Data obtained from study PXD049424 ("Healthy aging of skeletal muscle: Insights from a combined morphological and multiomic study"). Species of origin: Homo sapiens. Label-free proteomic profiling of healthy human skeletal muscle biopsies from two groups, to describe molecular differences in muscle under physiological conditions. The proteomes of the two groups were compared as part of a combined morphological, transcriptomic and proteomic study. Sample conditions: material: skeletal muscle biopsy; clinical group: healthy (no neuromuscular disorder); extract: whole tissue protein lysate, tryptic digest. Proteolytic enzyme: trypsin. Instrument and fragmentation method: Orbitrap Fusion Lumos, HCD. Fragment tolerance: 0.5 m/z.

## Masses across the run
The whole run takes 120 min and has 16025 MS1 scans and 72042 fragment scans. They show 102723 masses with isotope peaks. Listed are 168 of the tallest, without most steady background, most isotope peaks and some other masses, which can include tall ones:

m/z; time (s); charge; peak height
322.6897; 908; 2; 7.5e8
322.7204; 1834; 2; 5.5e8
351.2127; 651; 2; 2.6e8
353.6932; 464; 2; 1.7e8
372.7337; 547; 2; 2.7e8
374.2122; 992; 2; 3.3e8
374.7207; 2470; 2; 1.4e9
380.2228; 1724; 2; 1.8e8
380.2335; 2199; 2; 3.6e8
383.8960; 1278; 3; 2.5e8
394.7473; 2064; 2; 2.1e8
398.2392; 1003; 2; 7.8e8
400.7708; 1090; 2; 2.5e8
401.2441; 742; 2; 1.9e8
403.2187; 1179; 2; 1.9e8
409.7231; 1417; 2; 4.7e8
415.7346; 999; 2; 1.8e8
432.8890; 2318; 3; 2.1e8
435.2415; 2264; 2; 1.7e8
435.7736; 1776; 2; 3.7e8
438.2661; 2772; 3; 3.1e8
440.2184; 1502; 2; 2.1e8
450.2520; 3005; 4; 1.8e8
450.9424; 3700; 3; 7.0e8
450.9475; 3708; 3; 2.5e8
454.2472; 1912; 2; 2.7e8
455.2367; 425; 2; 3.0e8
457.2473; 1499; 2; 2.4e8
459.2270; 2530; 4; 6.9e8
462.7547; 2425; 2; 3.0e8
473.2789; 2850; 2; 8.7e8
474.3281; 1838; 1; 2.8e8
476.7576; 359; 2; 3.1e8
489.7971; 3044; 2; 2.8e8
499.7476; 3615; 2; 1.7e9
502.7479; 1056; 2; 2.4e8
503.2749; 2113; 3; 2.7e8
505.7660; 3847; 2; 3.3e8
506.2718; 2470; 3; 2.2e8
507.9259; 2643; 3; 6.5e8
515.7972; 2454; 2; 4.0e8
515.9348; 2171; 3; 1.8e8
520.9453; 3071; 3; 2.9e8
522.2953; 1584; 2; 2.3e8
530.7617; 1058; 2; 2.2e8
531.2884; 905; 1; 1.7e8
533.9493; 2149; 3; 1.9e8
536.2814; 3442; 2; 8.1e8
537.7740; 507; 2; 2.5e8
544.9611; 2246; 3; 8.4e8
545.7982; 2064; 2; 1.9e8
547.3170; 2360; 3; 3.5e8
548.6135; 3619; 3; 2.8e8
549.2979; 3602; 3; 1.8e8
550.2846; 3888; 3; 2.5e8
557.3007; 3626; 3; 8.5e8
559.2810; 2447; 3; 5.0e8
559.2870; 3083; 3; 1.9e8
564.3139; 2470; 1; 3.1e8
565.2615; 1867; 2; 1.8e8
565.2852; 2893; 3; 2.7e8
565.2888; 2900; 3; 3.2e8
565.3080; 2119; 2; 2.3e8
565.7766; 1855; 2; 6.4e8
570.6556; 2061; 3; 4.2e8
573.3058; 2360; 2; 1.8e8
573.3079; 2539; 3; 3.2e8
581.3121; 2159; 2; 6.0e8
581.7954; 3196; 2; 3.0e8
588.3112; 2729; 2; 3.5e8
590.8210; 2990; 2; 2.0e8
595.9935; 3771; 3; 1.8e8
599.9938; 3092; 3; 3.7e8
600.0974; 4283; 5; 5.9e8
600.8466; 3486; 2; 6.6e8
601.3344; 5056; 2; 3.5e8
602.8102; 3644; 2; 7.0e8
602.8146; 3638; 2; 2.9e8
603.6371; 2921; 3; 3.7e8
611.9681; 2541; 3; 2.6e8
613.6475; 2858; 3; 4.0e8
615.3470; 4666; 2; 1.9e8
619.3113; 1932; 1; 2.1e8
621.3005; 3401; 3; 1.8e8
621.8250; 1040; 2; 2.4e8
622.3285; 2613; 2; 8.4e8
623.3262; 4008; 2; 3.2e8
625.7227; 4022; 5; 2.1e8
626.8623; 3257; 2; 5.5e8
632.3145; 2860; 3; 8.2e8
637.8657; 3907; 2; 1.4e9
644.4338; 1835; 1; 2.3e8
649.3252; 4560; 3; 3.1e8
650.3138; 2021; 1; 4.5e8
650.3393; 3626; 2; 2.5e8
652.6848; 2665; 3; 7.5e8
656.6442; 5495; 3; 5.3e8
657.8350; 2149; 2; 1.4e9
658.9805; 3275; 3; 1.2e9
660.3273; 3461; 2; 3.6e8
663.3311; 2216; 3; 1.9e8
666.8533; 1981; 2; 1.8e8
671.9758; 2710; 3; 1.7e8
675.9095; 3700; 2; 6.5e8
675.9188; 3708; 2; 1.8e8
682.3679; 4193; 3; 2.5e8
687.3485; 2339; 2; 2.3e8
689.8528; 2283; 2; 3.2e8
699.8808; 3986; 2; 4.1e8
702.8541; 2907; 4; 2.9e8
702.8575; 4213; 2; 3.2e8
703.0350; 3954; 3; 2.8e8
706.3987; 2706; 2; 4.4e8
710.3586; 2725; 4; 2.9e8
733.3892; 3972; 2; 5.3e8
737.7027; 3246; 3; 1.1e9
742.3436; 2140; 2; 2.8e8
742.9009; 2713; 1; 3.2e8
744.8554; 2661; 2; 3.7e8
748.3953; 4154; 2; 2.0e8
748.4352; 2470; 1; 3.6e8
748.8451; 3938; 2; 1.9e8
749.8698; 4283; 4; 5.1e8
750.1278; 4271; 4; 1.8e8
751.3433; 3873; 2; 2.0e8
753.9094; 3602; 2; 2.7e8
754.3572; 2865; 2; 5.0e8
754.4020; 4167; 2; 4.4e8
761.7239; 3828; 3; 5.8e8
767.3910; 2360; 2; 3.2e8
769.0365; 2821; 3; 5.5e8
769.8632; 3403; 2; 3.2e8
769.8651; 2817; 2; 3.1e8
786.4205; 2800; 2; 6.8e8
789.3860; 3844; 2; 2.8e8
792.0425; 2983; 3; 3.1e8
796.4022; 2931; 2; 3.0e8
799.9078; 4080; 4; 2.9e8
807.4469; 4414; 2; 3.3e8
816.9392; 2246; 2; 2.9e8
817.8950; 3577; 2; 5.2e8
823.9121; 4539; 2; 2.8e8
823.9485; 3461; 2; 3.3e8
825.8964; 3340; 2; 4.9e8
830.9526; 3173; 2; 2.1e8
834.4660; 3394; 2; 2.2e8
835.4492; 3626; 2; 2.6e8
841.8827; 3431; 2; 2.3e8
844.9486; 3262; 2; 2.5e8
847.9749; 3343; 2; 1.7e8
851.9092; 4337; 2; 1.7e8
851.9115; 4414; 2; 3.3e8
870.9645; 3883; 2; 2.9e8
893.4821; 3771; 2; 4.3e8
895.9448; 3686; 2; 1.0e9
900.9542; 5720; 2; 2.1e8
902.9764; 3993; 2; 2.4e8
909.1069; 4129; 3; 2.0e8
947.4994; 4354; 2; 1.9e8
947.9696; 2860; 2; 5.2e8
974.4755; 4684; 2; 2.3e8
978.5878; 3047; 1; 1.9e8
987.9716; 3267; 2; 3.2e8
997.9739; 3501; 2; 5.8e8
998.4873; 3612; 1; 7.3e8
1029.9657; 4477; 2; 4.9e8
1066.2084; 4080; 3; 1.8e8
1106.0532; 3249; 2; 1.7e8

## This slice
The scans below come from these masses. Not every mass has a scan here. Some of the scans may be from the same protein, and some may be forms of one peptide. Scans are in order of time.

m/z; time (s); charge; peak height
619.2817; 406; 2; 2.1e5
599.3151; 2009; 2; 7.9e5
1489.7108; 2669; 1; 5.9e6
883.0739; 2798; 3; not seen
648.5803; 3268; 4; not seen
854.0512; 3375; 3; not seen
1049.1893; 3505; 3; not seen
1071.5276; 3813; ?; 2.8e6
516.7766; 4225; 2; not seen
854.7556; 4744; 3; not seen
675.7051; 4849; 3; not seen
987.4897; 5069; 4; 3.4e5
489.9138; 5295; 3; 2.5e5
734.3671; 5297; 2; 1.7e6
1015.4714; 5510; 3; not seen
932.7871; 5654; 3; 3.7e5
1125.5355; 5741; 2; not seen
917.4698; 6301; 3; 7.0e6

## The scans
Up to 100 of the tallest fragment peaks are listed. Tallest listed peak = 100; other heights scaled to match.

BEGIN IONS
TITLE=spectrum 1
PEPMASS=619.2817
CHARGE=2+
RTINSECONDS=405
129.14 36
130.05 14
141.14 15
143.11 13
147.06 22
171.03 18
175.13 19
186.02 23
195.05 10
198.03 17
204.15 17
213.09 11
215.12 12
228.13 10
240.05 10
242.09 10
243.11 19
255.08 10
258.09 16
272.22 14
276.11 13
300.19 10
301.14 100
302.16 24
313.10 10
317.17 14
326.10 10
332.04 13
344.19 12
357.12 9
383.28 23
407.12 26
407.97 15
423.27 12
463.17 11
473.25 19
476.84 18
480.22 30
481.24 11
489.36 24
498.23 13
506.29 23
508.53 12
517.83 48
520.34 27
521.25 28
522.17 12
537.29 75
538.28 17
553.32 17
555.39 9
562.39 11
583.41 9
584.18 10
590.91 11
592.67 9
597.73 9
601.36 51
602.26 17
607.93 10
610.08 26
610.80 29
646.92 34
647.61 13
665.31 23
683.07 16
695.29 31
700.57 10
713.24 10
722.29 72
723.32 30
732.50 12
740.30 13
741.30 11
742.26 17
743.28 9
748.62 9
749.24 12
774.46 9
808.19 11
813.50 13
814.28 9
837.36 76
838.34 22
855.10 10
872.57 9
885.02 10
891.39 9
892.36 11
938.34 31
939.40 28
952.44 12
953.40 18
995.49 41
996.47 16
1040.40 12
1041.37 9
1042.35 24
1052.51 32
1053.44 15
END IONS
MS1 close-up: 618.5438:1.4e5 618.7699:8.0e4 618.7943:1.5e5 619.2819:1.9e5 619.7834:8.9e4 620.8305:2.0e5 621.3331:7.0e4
What it could be:
1. GGAGGTDGQGGTFR | secure, 99%
Source protein: DnaJ homolog subfamily B member 4 (DNAJB4, Q9UDY4)
Ion assignments: {"y8": 837.36, "y5": 537.29, "y7": 722.29, "y10": 995.49, "y11": 1052.51, "y9": 938.34, "y7 isotope": 723.32, "y4": 480.22, "y6": 665.31, "b3": 186.02, "y8 isotope": 838.34, "y1": 175.13, "b4": 243.11, "y5 isotope": 538.28, "y10 isotope": 996.47, "y11 isotope": 1053.44, "y10++ or b7-H2O": 498.23, "b10-H2O": 740.30, "y3": 423.27, "a4": 215.12, "y4 isotope": 481.24, "y12++": 562.39, "y13++": 590.91, "y4-NH3": 463.17, "b5": 300.19}

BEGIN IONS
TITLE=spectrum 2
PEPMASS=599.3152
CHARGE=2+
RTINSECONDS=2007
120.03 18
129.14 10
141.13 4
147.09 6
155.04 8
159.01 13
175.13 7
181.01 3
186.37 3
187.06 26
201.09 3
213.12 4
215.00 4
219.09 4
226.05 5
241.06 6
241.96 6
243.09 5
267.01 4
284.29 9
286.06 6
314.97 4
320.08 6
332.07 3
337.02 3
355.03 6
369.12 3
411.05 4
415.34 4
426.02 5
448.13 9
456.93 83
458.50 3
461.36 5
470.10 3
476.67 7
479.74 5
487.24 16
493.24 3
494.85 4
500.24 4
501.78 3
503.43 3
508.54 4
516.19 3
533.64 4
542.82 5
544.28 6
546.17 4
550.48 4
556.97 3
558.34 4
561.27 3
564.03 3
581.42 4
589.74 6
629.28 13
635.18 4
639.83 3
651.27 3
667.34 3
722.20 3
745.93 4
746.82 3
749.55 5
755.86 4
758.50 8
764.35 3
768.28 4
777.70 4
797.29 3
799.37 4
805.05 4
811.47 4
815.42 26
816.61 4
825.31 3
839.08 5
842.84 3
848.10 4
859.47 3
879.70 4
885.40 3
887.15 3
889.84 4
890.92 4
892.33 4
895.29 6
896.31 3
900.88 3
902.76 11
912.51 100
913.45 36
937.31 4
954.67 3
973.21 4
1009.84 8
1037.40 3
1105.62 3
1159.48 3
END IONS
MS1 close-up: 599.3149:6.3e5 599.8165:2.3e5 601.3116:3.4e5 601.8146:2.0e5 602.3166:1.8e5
What it could be:
1. DAVPGEAALQAR | secure, 99%
Source protein: Junctional sarcoplasmic reticulum protein 1 (JSRP1, Q96MG2)
Ion assignments: {"y9": 912.51, "y9++": 456.93, "y9 isotope": 913.45, "y8": 815.42, "b2": 187.06, "y4": 487.24, "y6": 629.28, "a2": 159.01, "y1": 175.13, "b3": 286.06, "y8 isotope": 816.61, "y5": 558.34}

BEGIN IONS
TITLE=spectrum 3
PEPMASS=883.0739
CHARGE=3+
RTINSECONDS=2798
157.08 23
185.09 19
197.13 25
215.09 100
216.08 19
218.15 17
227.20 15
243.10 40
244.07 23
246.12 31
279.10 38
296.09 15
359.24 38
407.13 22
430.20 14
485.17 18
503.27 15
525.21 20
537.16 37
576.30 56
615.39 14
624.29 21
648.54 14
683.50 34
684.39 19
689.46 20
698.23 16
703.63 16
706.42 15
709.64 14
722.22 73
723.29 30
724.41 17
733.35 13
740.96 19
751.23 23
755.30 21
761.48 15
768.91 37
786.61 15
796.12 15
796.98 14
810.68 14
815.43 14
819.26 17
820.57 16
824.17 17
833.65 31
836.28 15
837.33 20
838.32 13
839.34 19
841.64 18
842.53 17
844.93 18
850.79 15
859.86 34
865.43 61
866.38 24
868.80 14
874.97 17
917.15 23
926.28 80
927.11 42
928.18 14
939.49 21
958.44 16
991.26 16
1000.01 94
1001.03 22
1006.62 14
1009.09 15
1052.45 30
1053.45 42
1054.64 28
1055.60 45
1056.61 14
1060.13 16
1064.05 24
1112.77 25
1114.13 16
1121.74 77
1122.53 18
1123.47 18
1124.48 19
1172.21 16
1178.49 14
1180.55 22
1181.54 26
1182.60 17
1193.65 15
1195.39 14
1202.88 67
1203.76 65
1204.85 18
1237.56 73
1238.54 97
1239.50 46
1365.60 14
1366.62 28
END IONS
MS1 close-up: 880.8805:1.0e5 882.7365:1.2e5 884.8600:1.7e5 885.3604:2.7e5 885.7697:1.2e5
What it could be:
1. EIYDQFGEEGLKGGAGGTDGQ[+0.9840]GGTFR | favoured, 80%
2. another sequence or form | outside chance, 20%
Source protein: DnaJ homolog subfamily B member 4 (DNAJB4, Q9UDY4), if the peptide is right
Ion assignments: {"a2": 215.09, "y14": 1238.54, "y21++": 1000.01, "y20++": 926.28, "y23++": 1121.74, "y24++": 1202.88, "y14 isotope": 1239.50, "y11": 1053.45, "b2": 243.10, "y17++": 768.91, "y5": 537.16, "y18++": 833.65, "y7": 723.29, "y11 isotope": 1054.64, "y15": 1366.62, "y13": 1181.54, "y22++": 1064.05, "y1-H2O": 157.08, "y9": 939.49, "y12": 1124.48, "y7 isotope": 724.41, "y13 isotope": 1182.60, "b7-NH3": 836.28, "y8": 838.32}

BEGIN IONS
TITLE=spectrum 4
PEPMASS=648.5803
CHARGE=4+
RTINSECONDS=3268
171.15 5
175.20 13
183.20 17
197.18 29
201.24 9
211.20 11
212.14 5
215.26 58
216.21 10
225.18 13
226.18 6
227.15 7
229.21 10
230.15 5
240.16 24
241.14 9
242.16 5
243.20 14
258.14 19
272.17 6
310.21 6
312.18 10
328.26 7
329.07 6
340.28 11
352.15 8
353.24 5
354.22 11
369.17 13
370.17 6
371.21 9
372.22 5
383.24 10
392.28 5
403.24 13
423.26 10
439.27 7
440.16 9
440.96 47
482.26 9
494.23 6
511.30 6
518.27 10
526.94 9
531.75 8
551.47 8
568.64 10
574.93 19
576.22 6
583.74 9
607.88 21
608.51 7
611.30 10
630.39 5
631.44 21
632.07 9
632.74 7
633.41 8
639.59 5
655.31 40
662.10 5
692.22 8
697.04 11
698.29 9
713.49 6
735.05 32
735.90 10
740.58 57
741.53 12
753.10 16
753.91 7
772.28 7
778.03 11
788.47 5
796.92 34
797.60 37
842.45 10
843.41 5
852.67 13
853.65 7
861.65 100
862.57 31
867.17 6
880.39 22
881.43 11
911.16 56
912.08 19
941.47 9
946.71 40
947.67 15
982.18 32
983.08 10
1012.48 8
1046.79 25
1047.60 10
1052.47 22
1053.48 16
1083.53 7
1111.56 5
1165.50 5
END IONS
What it could be:
1. EIKQ[+0.9840]EAAVELSQLRDPQHDLDR | probable, 85%
2. another sequence or form | outside chance, 15%
Source protein: Putative cytochrome b-c1 complex subunit Rieske-like protein 1 (UQCRFS1P1, P0C7P4)
Ion assignments: {"y14++": 861.65, "a2": 215.26, "y12++": 740.58, "y15++": 911.16, "y7++": 440.96, "y5": 655.31, "y16++": 946.71, "y13++": 796.92, "y17++": 982.18, "y18++": 1046.79, "y7": 880.39, "y15+++": 607.88, "y16+++": 631.44, "y14+++": 574.93, "b2": 243.20, "y3": 403.24, "y1": 175.20, "b2-H2O": 225.18, "y7 isotope": 881.43, "y11++": 697.04, "b3-NH3": 354.22, "y4": 518.27, "b5-H2O": 611.30, "b3": 371.21, "b4-H2O": 482.26, "y18+++": 698.29, "y5++": 328.26, "y2-H2O": 272.17, "y6++": 392.28}

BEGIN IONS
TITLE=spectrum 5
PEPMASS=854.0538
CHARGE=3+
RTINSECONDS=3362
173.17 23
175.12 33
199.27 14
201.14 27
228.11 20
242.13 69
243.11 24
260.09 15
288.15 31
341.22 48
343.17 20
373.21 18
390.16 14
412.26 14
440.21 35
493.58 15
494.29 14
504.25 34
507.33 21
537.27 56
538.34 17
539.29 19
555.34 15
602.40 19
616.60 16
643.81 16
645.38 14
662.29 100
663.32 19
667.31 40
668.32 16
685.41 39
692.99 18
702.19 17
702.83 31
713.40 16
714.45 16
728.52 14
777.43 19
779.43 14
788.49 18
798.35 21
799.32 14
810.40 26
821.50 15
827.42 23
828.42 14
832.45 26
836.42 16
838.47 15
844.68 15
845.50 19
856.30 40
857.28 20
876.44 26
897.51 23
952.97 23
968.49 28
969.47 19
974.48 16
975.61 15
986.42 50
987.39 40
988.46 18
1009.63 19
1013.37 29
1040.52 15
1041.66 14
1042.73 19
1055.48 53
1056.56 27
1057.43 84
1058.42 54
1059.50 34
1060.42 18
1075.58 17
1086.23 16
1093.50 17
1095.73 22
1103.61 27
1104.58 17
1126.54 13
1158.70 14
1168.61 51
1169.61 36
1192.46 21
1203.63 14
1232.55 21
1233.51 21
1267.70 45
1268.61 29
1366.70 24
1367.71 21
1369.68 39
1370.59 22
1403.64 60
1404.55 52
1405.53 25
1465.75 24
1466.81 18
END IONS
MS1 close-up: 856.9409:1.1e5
What it could be:
1. VTYLVHNFEEGGGVAMGMYN[+0.9840]QDK | uncertain, 40%
2. VTYLVHN[+0.9840]FEEGGGVAMGMYNQDK | outside chance, 5%
3. another sequence or form | uncertain, 55%
Source protein: Isocitrate dehydrogenase [NADP] cytoplasmic (IDH1, O75874), if the peptide is right
Ion assignments (best match): {"y18+++": 662.29, "b13": 1403.64, "b13 isotope": 1404.55, "y7": 856.30, "b13++": 702.83, "b9": 1103.61, "b2": 201.14, "b7-NH3": 810.40, "b7": 827.42, "a2": 173.17, "b10": 1232.55, "b10 isotope": 1233.51, "y7 isotope": 857.28, "y19++": 1042.73, "b9 isotope": 1104.58, "b8": 974.48, "b6": 713.40, "b20++": 1086.23, "y8++": 494.29, "b7 isotope": 828.42, "y3": 390.16, "b11++": 645.38}

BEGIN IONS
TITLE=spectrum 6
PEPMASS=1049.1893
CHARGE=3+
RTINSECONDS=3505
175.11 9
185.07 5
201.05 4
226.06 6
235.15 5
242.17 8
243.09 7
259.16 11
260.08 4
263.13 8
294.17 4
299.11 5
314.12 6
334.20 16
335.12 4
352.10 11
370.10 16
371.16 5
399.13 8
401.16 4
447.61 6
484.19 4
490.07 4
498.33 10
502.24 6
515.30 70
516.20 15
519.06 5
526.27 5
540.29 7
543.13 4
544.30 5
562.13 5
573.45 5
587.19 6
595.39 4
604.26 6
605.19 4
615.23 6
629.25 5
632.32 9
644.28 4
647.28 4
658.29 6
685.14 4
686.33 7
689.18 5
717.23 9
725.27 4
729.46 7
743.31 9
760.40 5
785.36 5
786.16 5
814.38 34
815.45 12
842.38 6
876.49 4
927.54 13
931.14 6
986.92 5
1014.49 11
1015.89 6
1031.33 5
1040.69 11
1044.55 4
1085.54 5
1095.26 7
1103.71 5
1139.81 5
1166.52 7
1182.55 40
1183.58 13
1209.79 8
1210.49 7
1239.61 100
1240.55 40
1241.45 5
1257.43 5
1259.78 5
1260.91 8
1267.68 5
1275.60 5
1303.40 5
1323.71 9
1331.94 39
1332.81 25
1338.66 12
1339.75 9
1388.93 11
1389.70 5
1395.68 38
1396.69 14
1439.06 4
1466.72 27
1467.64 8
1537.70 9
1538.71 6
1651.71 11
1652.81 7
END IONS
What it could be: unknown

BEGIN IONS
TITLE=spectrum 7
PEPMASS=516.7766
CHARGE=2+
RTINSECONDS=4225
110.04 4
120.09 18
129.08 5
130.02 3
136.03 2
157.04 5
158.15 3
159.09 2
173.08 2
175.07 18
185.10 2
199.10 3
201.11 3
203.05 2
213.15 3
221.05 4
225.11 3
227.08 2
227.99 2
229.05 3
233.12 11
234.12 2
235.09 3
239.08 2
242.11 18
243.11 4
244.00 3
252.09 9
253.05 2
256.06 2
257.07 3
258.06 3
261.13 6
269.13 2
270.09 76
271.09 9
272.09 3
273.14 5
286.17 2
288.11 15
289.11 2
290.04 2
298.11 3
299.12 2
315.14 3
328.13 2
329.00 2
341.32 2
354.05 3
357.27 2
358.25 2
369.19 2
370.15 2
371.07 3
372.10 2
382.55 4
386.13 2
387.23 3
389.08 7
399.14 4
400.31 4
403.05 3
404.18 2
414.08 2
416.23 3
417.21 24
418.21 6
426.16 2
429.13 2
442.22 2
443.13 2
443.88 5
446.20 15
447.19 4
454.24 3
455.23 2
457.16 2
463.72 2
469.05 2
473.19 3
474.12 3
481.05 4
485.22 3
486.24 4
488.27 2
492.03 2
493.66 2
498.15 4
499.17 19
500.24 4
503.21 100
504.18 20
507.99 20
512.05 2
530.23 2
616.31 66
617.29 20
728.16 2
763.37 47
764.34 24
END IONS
What it could be:
1. [+27.9949]-QLFLGGVDR | probable, 85%
2. another sequence or form | outside chance, 15%
Source protein: ADP/ATP translocase 1 (SLC25A4, P12235)
Ion assignments: {"y5": 503.21, "b2": 270.09, "y6": 616.31, "y7": 763.37, "y7 isotope": 764.34, "b3": 417.21, "y5 isotope": 504.18, "p-H2O++": 507.99, "y6 isotope": 617.29, "y1": 175.07, "a2": 242.11, "imm. F": 120.09, "y4": 446.20, "b2-H2O": 252.09, "b3 isotope": 418.21, "a1": 129.08, "b3-H2O": 399.14, "y5-NH3": 486.24, "y4 isotope": 447.19, "y5-H2O": 485.22, "b4": 530.23, "y4-NH3": 429.13}

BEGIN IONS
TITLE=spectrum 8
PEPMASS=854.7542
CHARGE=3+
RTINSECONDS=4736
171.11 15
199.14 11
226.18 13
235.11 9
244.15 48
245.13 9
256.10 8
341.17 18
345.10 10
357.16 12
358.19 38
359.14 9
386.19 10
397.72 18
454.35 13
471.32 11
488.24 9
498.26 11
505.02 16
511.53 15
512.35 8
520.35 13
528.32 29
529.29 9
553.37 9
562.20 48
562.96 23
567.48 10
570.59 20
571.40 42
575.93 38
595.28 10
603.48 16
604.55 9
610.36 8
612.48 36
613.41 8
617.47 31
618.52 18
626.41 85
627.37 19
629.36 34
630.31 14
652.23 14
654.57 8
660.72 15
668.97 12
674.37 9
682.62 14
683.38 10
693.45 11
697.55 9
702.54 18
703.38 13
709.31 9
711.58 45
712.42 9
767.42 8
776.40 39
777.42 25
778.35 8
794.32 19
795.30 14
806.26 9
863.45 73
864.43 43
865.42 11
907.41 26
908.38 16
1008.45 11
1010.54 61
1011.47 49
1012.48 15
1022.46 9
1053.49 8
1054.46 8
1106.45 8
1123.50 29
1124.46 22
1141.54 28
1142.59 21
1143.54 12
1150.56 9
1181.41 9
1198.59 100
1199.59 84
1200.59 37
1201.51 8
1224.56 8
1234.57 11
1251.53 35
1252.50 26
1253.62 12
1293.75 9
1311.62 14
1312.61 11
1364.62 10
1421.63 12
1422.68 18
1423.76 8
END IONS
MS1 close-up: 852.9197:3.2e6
What it could be:
1. TPGTWNHITDQIGMFSFTGLNPK | secure, 99%
Source protein: Aspartate aminotransferase, cytoplasmic (GOT1, P17174)
Ion assignments: {"y11": 1198.59, "b11++": 626.41, "y11 isotope": 1199.59, "y8": 863.45, "y9": 1010.54, "y9 isotope": 1011.47, "b10++": 562.20, "y2": 244.15, "b13++": 711.58, "y8 isotope": 864.43, "y10++": 571.40, "y7": 776.40, "y3": 358.19, "b11": 1251.53, "y6": 629.36, "b11-H2O++": 617.47, "y5": 528.32, "b10": 1123.50, "y10": 1141.54, "b8": 907.41, "b11 isotope": 1252.50, "y7 isotope": 777.42, "b10 isotope": 1124.46, "y10 isotope": 1142.59, "b7": 794.32, "b7++": 397.72, "y3-NH3": 341.17, "b8 isotope": 908.38, "a2": 171.11, "y12": 1311.62, "y6 isotope": 630.31, "b8++": 454.35, "y2-H2O": 226.18, "b13": 1421.63, "b4": 357.16, "y12 isotope": 1312.61, "y4": 471.32, "b2": 199.14, "b9": 1008.45, "b12": 1364.62, "y3 isotope": 359.14, "y5 isotope": 529.29, "b3": 256.10, "b10-NH3": 1106.45}

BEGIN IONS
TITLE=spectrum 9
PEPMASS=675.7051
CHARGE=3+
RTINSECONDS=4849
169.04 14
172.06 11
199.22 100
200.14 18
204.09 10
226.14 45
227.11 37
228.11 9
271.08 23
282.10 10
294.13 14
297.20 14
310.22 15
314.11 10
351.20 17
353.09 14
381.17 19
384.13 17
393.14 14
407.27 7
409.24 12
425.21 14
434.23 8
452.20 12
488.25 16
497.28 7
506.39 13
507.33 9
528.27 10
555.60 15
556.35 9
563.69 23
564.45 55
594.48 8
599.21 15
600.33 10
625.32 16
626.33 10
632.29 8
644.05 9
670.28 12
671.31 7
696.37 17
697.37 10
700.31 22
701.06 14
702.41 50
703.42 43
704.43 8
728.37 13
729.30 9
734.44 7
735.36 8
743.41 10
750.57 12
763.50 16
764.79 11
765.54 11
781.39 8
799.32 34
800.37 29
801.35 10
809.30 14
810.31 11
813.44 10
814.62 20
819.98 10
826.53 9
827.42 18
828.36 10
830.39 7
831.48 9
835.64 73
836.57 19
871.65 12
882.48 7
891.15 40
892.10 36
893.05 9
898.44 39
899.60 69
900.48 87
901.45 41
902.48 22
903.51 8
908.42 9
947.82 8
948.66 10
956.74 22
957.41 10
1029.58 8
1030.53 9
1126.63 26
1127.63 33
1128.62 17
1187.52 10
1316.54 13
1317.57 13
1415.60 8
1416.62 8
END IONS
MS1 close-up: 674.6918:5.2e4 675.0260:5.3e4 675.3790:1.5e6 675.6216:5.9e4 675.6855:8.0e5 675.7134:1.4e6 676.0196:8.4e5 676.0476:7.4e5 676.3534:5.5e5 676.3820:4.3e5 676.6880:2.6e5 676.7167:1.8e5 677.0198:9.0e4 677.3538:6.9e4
What it could be:
1. APPSVFAEVPQAQ[+0.9840]PVLVFK | uncertain, 60%
2. APPSVFAEVPQ[+0.9840]AQPVLVFK | outside chance, 25%
3. another sequence or form | outside chance, 15%
Source protein: Aspartate aminotransferase, cytoplasmic (GOT1, P17174)
Ion assignments (best match): {"y10++": 564.45, "y6": 702.41, "b9": 898.44, "b8": 799.32, "y10": 1127.63, "y8": 902.48, "y10 isotope": 1128.62, "y4-H2O": 488.25, "b6": 599.21, "y2": 294.13, "b4": 353.09, "y3": 393.14, "b2": 169.04, "y4": 506.39, "b7": 670.28, "b5": 452.20, "y7-H2O": 813.44, "y9": 1030.53, "y7": 831.48, "y8 isotope": 903.51, "b5-H2O": 434.23, "b8-H2O": 781.39}

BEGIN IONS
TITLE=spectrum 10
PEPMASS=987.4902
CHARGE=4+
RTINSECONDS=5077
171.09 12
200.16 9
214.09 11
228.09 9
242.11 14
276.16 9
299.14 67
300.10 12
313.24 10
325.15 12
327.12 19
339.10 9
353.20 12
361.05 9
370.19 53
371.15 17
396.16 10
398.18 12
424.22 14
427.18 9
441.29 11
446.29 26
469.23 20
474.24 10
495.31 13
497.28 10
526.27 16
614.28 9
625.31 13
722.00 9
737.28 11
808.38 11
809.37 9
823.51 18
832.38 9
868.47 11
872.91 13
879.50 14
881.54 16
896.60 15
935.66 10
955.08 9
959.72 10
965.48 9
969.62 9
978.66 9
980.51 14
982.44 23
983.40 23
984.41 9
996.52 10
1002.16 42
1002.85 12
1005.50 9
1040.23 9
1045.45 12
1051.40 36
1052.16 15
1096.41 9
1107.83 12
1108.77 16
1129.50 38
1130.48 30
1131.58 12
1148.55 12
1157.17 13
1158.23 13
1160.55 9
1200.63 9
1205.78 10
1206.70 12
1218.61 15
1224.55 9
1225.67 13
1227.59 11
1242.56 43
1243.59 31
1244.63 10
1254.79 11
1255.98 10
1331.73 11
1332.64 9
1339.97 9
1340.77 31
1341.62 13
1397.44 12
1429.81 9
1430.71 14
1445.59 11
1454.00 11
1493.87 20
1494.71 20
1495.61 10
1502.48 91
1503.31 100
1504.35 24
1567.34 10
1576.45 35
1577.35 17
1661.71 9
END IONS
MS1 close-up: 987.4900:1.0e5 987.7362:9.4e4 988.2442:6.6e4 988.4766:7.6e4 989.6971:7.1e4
What it could be:
1. GLQAVGVGIFPNLGLVNHDCWPNCTVIFNNGNHEAVK | secure, 99%
Source protein: Histone-lysine N-methyltransferase SMYD1 (SMYD1, Q8NB12)
Ion assignments: {"y27++": 1503.31, "b3": 299.14, "b4": 370.19, "y11": 1242.56, "y10": 1129.50, "y28+++": 1051.40, "y28++": 1576.45, "y11 isotope": 1243.59, "y24++": 1340.77, "y10 isotope": 1130.48, "y4": 446.29, "y9": 982.44, "b5": 469.23, "b4 isotope": 371.15, "b6": 526.27, "b7": 625.31, "b2": 171.09, "b4-NH3": 353.20, "y21++": 1206.70, "a5": 441.29, "y8": 868.47, "y30++": 1661.71, "y11-H2O": 1224.55, "y13++": 722.00}

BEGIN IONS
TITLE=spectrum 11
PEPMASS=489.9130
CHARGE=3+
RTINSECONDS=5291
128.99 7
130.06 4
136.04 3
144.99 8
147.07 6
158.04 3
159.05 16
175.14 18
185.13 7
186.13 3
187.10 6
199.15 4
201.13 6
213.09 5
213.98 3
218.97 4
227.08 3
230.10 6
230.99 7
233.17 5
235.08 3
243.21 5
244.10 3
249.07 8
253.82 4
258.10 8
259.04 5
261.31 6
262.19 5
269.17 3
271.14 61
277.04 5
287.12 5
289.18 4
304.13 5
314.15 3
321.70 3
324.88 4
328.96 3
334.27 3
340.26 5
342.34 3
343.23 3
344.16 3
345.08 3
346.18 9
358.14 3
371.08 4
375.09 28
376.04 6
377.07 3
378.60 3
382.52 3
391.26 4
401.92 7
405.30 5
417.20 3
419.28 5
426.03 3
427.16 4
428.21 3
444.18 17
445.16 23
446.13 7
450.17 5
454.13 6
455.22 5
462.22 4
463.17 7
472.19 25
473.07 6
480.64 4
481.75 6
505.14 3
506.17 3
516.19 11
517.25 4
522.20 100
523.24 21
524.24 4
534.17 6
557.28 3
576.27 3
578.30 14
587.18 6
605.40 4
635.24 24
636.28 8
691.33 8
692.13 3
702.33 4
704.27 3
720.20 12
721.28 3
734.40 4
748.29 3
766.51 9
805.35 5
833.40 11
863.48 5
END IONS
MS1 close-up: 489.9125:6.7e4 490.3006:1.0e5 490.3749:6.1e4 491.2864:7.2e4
What it could be:
1. EFWAADIIFAER | secure, 99%
Source protein: Histone-lysine N-methyltransferase SMYD1 (SMYD1, Q8NB12)
Ion assignments: {"y4": 522.20, "y3": 375.09, "y5": 635.24, "b3-H2O": 445.16, "y4 isotope": 523.24, "y1": 175.14, "imm. W": 159.05, "b6": 720.20, "b4-H2O": 516.19, "b7": 833.40, "y5 isotope": 636.28, "a2": 249.07, "b3": 463.17, "b3-H2O isotope": 446.13, "y3 isotope": 376.04, "b4": 534.17, "y7": 863.48, "b2": 277.04, "y2": 304.13, "b4-H2O isotope": 517.25, "y6": 748.29, "b6 isotope": 721.28}

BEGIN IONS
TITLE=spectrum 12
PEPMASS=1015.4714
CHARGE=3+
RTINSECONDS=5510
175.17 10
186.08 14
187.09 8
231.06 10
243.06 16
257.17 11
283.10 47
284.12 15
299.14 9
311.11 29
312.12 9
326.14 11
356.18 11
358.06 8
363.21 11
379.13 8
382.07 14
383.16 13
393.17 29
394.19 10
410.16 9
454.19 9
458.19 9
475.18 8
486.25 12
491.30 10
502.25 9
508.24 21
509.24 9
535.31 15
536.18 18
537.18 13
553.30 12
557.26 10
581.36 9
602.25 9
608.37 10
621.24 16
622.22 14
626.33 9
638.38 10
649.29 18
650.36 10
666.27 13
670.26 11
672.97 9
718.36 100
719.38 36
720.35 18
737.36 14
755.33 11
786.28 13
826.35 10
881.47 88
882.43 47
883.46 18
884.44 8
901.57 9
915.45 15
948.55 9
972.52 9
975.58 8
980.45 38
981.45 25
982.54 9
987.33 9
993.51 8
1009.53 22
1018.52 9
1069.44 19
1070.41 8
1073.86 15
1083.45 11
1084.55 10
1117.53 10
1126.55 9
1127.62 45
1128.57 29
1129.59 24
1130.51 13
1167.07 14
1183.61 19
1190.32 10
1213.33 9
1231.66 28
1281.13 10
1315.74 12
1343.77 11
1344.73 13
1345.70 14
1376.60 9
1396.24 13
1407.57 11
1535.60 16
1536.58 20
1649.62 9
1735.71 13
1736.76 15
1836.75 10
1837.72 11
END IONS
What it could be:
1. YFAGNLASGGAAGATSLC[+305.0682]FVYPLDFAR | probable, 90%
Source protein: ADP/ATP translocase 1 (SLC25A4, P12235) (or a close relative)
Ion assignments: {"y6": 718.36, "y7": 881.47, "y7 isotope": 882.43, "a2": 283.10, "y9": 1127.62, "y8": 980.45, "y6 isotope": 719.38, "b2": 311.11, "y9 isotope": 1128.57, "y3": 393.17, "y8 isotope": 981.45, "y4": 508.24, "b6-NH3": 649.29, "b5-NH3": 536.18, "y5": 621.24, "y10": 1535.60, "y12 isotope": 1736.76, "b3": 382.07, "b7": 737.36, "b6": 666.27, "y12": 1735.71, "b5": 553.30, "y13 isotope": 1837.72, "b17++": 755.33, "y13": 1836.75, "y3 isotope": 394.19, "y21++": 1190.32, "b6-NH3 isotope": 650.36, "y1": 175.17, "y16++": 1018.52, "y4 isotope": 509.24}

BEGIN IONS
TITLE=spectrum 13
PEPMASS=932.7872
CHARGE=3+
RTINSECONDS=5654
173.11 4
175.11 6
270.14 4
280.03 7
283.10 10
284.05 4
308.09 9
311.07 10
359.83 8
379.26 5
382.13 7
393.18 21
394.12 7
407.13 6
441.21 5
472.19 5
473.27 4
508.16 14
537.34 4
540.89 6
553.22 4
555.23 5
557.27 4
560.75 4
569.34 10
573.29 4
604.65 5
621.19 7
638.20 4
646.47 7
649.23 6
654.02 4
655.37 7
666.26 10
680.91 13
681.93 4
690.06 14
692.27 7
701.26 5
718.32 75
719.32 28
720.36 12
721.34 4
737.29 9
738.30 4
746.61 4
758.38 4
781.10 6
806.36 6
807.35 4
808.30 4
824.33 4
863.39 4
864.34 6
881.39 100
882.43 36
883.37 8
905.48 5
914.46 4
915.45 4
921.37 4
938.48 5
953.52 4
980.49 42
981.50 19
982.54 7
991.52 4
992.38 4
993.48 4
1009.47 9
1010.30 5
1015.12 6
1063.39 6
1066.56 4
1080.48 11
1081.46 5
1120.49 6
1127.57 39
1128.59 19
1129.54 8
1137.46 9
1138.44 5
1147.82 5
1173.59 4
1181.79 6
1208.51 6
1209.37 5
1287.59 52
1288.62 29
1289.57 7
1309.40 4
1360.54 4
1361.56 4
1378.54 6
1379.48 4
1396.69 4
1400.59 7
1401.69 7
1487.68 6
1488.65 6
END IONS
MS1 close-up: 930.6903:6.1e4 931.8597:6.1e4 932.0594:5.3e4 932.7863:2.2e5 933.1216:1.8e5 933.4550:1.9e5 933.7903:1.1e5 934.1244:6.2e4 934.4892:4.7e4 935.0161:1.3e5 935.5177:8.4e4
Compared with scan 12, the neutral mass is about 248.05 Da lighter. Shared peaks include scan 12's b7, y1, y3, y4, y5, y6, y8 and y9. Moved by the same mass: scan 12's y10 to 1287.59, y12 to 1487.68.
What it could be:
1. YFAGNLASGGAAGATSLC[+57.0215]FVYPLDFAR | secure, 99%
Source protein: ADP/ATP translocase 1 (SLC25A4, P12235) (or a close relative)
Ion assignments: {"y7 or b9": 881.39, "y6": 718.32, "y10": 1287.59, "y8": 980.49, "y9": 1127.57, "y10 isotope": 1288.62, "y3": 393.18, "y9 isotope": 1128.59, "y8 isotope": 981.50, "b16-H2O++": 690.06, "y4": 508.16, "b12": 1080.48, "b2": 311.07, "b6": 666.26, "b13++": 569.34, "a2": 283.10, "b11": 1009.47, "b7": 737.29, "b13": 1137.46, "y11 isotope": 1401.69, "y11": 1400.59, "b3": 382.13, "y5": 621.19, "y3 isotope": 394.12, "y1": 175.11, "b16-H2O": 1378.54, "b6-NH3": 649.23, "y12 isotope": 1488.65, "b14": 1208.51, "b8-H2O": 806.36, "b13-NH3": 1120.49, "y12": 1487.68, "b12-NH3": 1063.39, "b11 isotope": 1010.30, "b14 isotope": 1209.37, "b12 isotope": 1081.46, "b10": 938.48, "b13 isotope": 1138.44, "b16-H2O isotope": 1379.48, "b7 isotope": 738.30, "b8": 824.33, "b16": 1396.69, "b5": 553.22}

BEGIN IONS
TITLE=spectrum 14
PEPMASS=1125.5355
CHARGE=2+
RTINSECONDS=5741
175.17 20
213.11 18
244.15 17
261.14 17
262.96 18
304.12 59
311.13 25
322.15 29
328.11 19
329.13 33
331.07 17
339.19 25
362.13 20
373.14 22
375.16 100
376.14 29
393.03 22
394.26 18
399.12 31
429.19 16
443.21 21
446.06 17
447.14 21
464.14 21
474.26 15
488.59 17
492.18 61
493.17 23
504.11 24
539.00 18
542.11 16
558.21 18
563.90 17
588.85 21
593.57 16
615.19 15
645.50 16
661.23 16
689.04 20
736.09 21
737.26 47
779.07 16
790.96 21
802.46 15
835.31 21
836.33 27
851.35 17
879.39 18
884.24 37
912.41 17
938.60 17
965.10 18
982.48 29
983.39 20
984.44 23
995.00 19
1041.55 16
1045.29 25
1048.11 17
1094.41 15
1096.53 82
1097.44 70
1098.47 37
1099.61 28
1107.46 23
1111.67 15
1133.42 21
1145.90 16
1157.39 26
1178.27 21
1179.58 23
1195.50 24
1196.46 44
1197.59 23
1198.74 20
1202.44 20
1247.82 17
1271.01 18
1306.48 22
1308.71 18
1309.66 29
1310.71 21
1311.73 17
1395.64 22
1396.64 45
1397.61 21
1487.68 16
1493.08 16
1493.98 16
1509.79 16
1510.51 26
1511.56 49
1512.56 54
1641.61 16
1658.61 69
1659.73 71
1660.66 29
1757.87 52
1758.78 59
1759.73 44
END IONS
What it could be:
1. AYSAVVFDSLVNFVCHTCFK | secure, 99%
Source protein: Histone-lysine N-methyltransferase SMYD1 (SMYD1, Q8NB12)
Ion assignments: {"b4-H2O": 375.16, "y14": 1659.73, "b5": 492.18, "b3-H2O": 304.12, "y15": 1758.78, "y13": 1512.56, "b13-NH3": 1396.64, "y15 isotope": 1759.73, "y9": 1098.47, "b3": 322.15, "b4-H2O isotope": 376.14, "y14 isotope": 1660.66, "y9 isotope": 1099.61, "y8": 984.44, "b5 isotope": 493.17, "b4": 393.03, "b13-H2O": 1395.64, "y12": 1397.61, "a5": 464.14, "b8-H2O": 835.31, "y17++": 965.10, "a9": 912.41, "b5-H2O": 474.26}

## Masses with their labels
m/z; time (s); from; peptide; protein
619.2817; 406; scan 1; GGAGGTDGQGGTFR; DNAJB4
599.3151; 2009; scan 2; DAVPGEAALQAR; JSRP1
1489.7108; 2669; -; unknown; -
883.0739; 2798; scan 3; EIYDQFGEEGLKGGAGGTDGQ[+0.9840]GGTFR (uncertain); DNAJB4, if the peptide is right
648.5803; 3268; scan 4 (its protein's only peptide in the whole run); EIKQ[+0.9840]EAAVELSQLRDPQHDLDR; UQCRFS1P1 (rests on one peptide)
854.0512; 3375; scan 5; VTYLVHNFEEGGGVAMGMYN[+0.9840]QDK (only a guess); IDH1, if the peptide is right
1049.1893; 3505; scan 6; unknown; -
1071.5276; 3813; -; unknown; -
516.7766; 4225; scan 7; [+27.9949]-QLFLGGVDR; SLC25A4
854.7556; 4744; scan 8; TPGTWNHITDQIGMFSFTGLNPK; GOT1
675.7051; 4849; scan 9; APPSVFAEVPQAQ[+0.9840]PVLVFK (site uncertain); GOT1
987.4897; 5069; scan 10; GLQAVGVGIFPNLGLVNHDCWPNCTVIFNNGNHEAVK; SMYD1
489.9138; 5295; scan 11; EFWAADIIFAER; SMYD1
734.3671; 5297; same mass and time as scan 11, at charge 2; EFWAADIIFAER; SMYD1
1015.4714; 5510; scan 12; YFAGNLASGGAAGATSLC[+305.0682]FVYPLDFAR; SLC25A4 (or a close relative)
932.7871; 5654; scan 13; YFAGNLASGGAAGATSLC[+57.0215]FVYPLDFAR; SLC25A4 (or a close relative)
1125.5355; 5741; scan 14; AYSAVVFDSLVNFVCHTCFK; SMYD1
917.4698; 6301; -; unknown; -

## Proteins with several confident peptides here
- Scans 7, 12 and 13: 2 peptides of ADP/ATP translocase 1 (SLC25A4, P12235). These scans cover residues 97-105 and 112-138 of its 298 residues. 1 of the peptides could also come from a close relative.
- Scans 8 and 9: 2 peptides of Aspartate aminotransferase, cytoplasmic (GOT1, P17174). These scans cover residues 2-20 and 347-369 of its 413 residues.
- Scans 10, 11 and 14: 3 peptides of Histone-lysine N-methyltransferase SMYD1 (SMYD1, Q8NB12). These scans cover residues 26-57 and 189-225 of its 490 residues.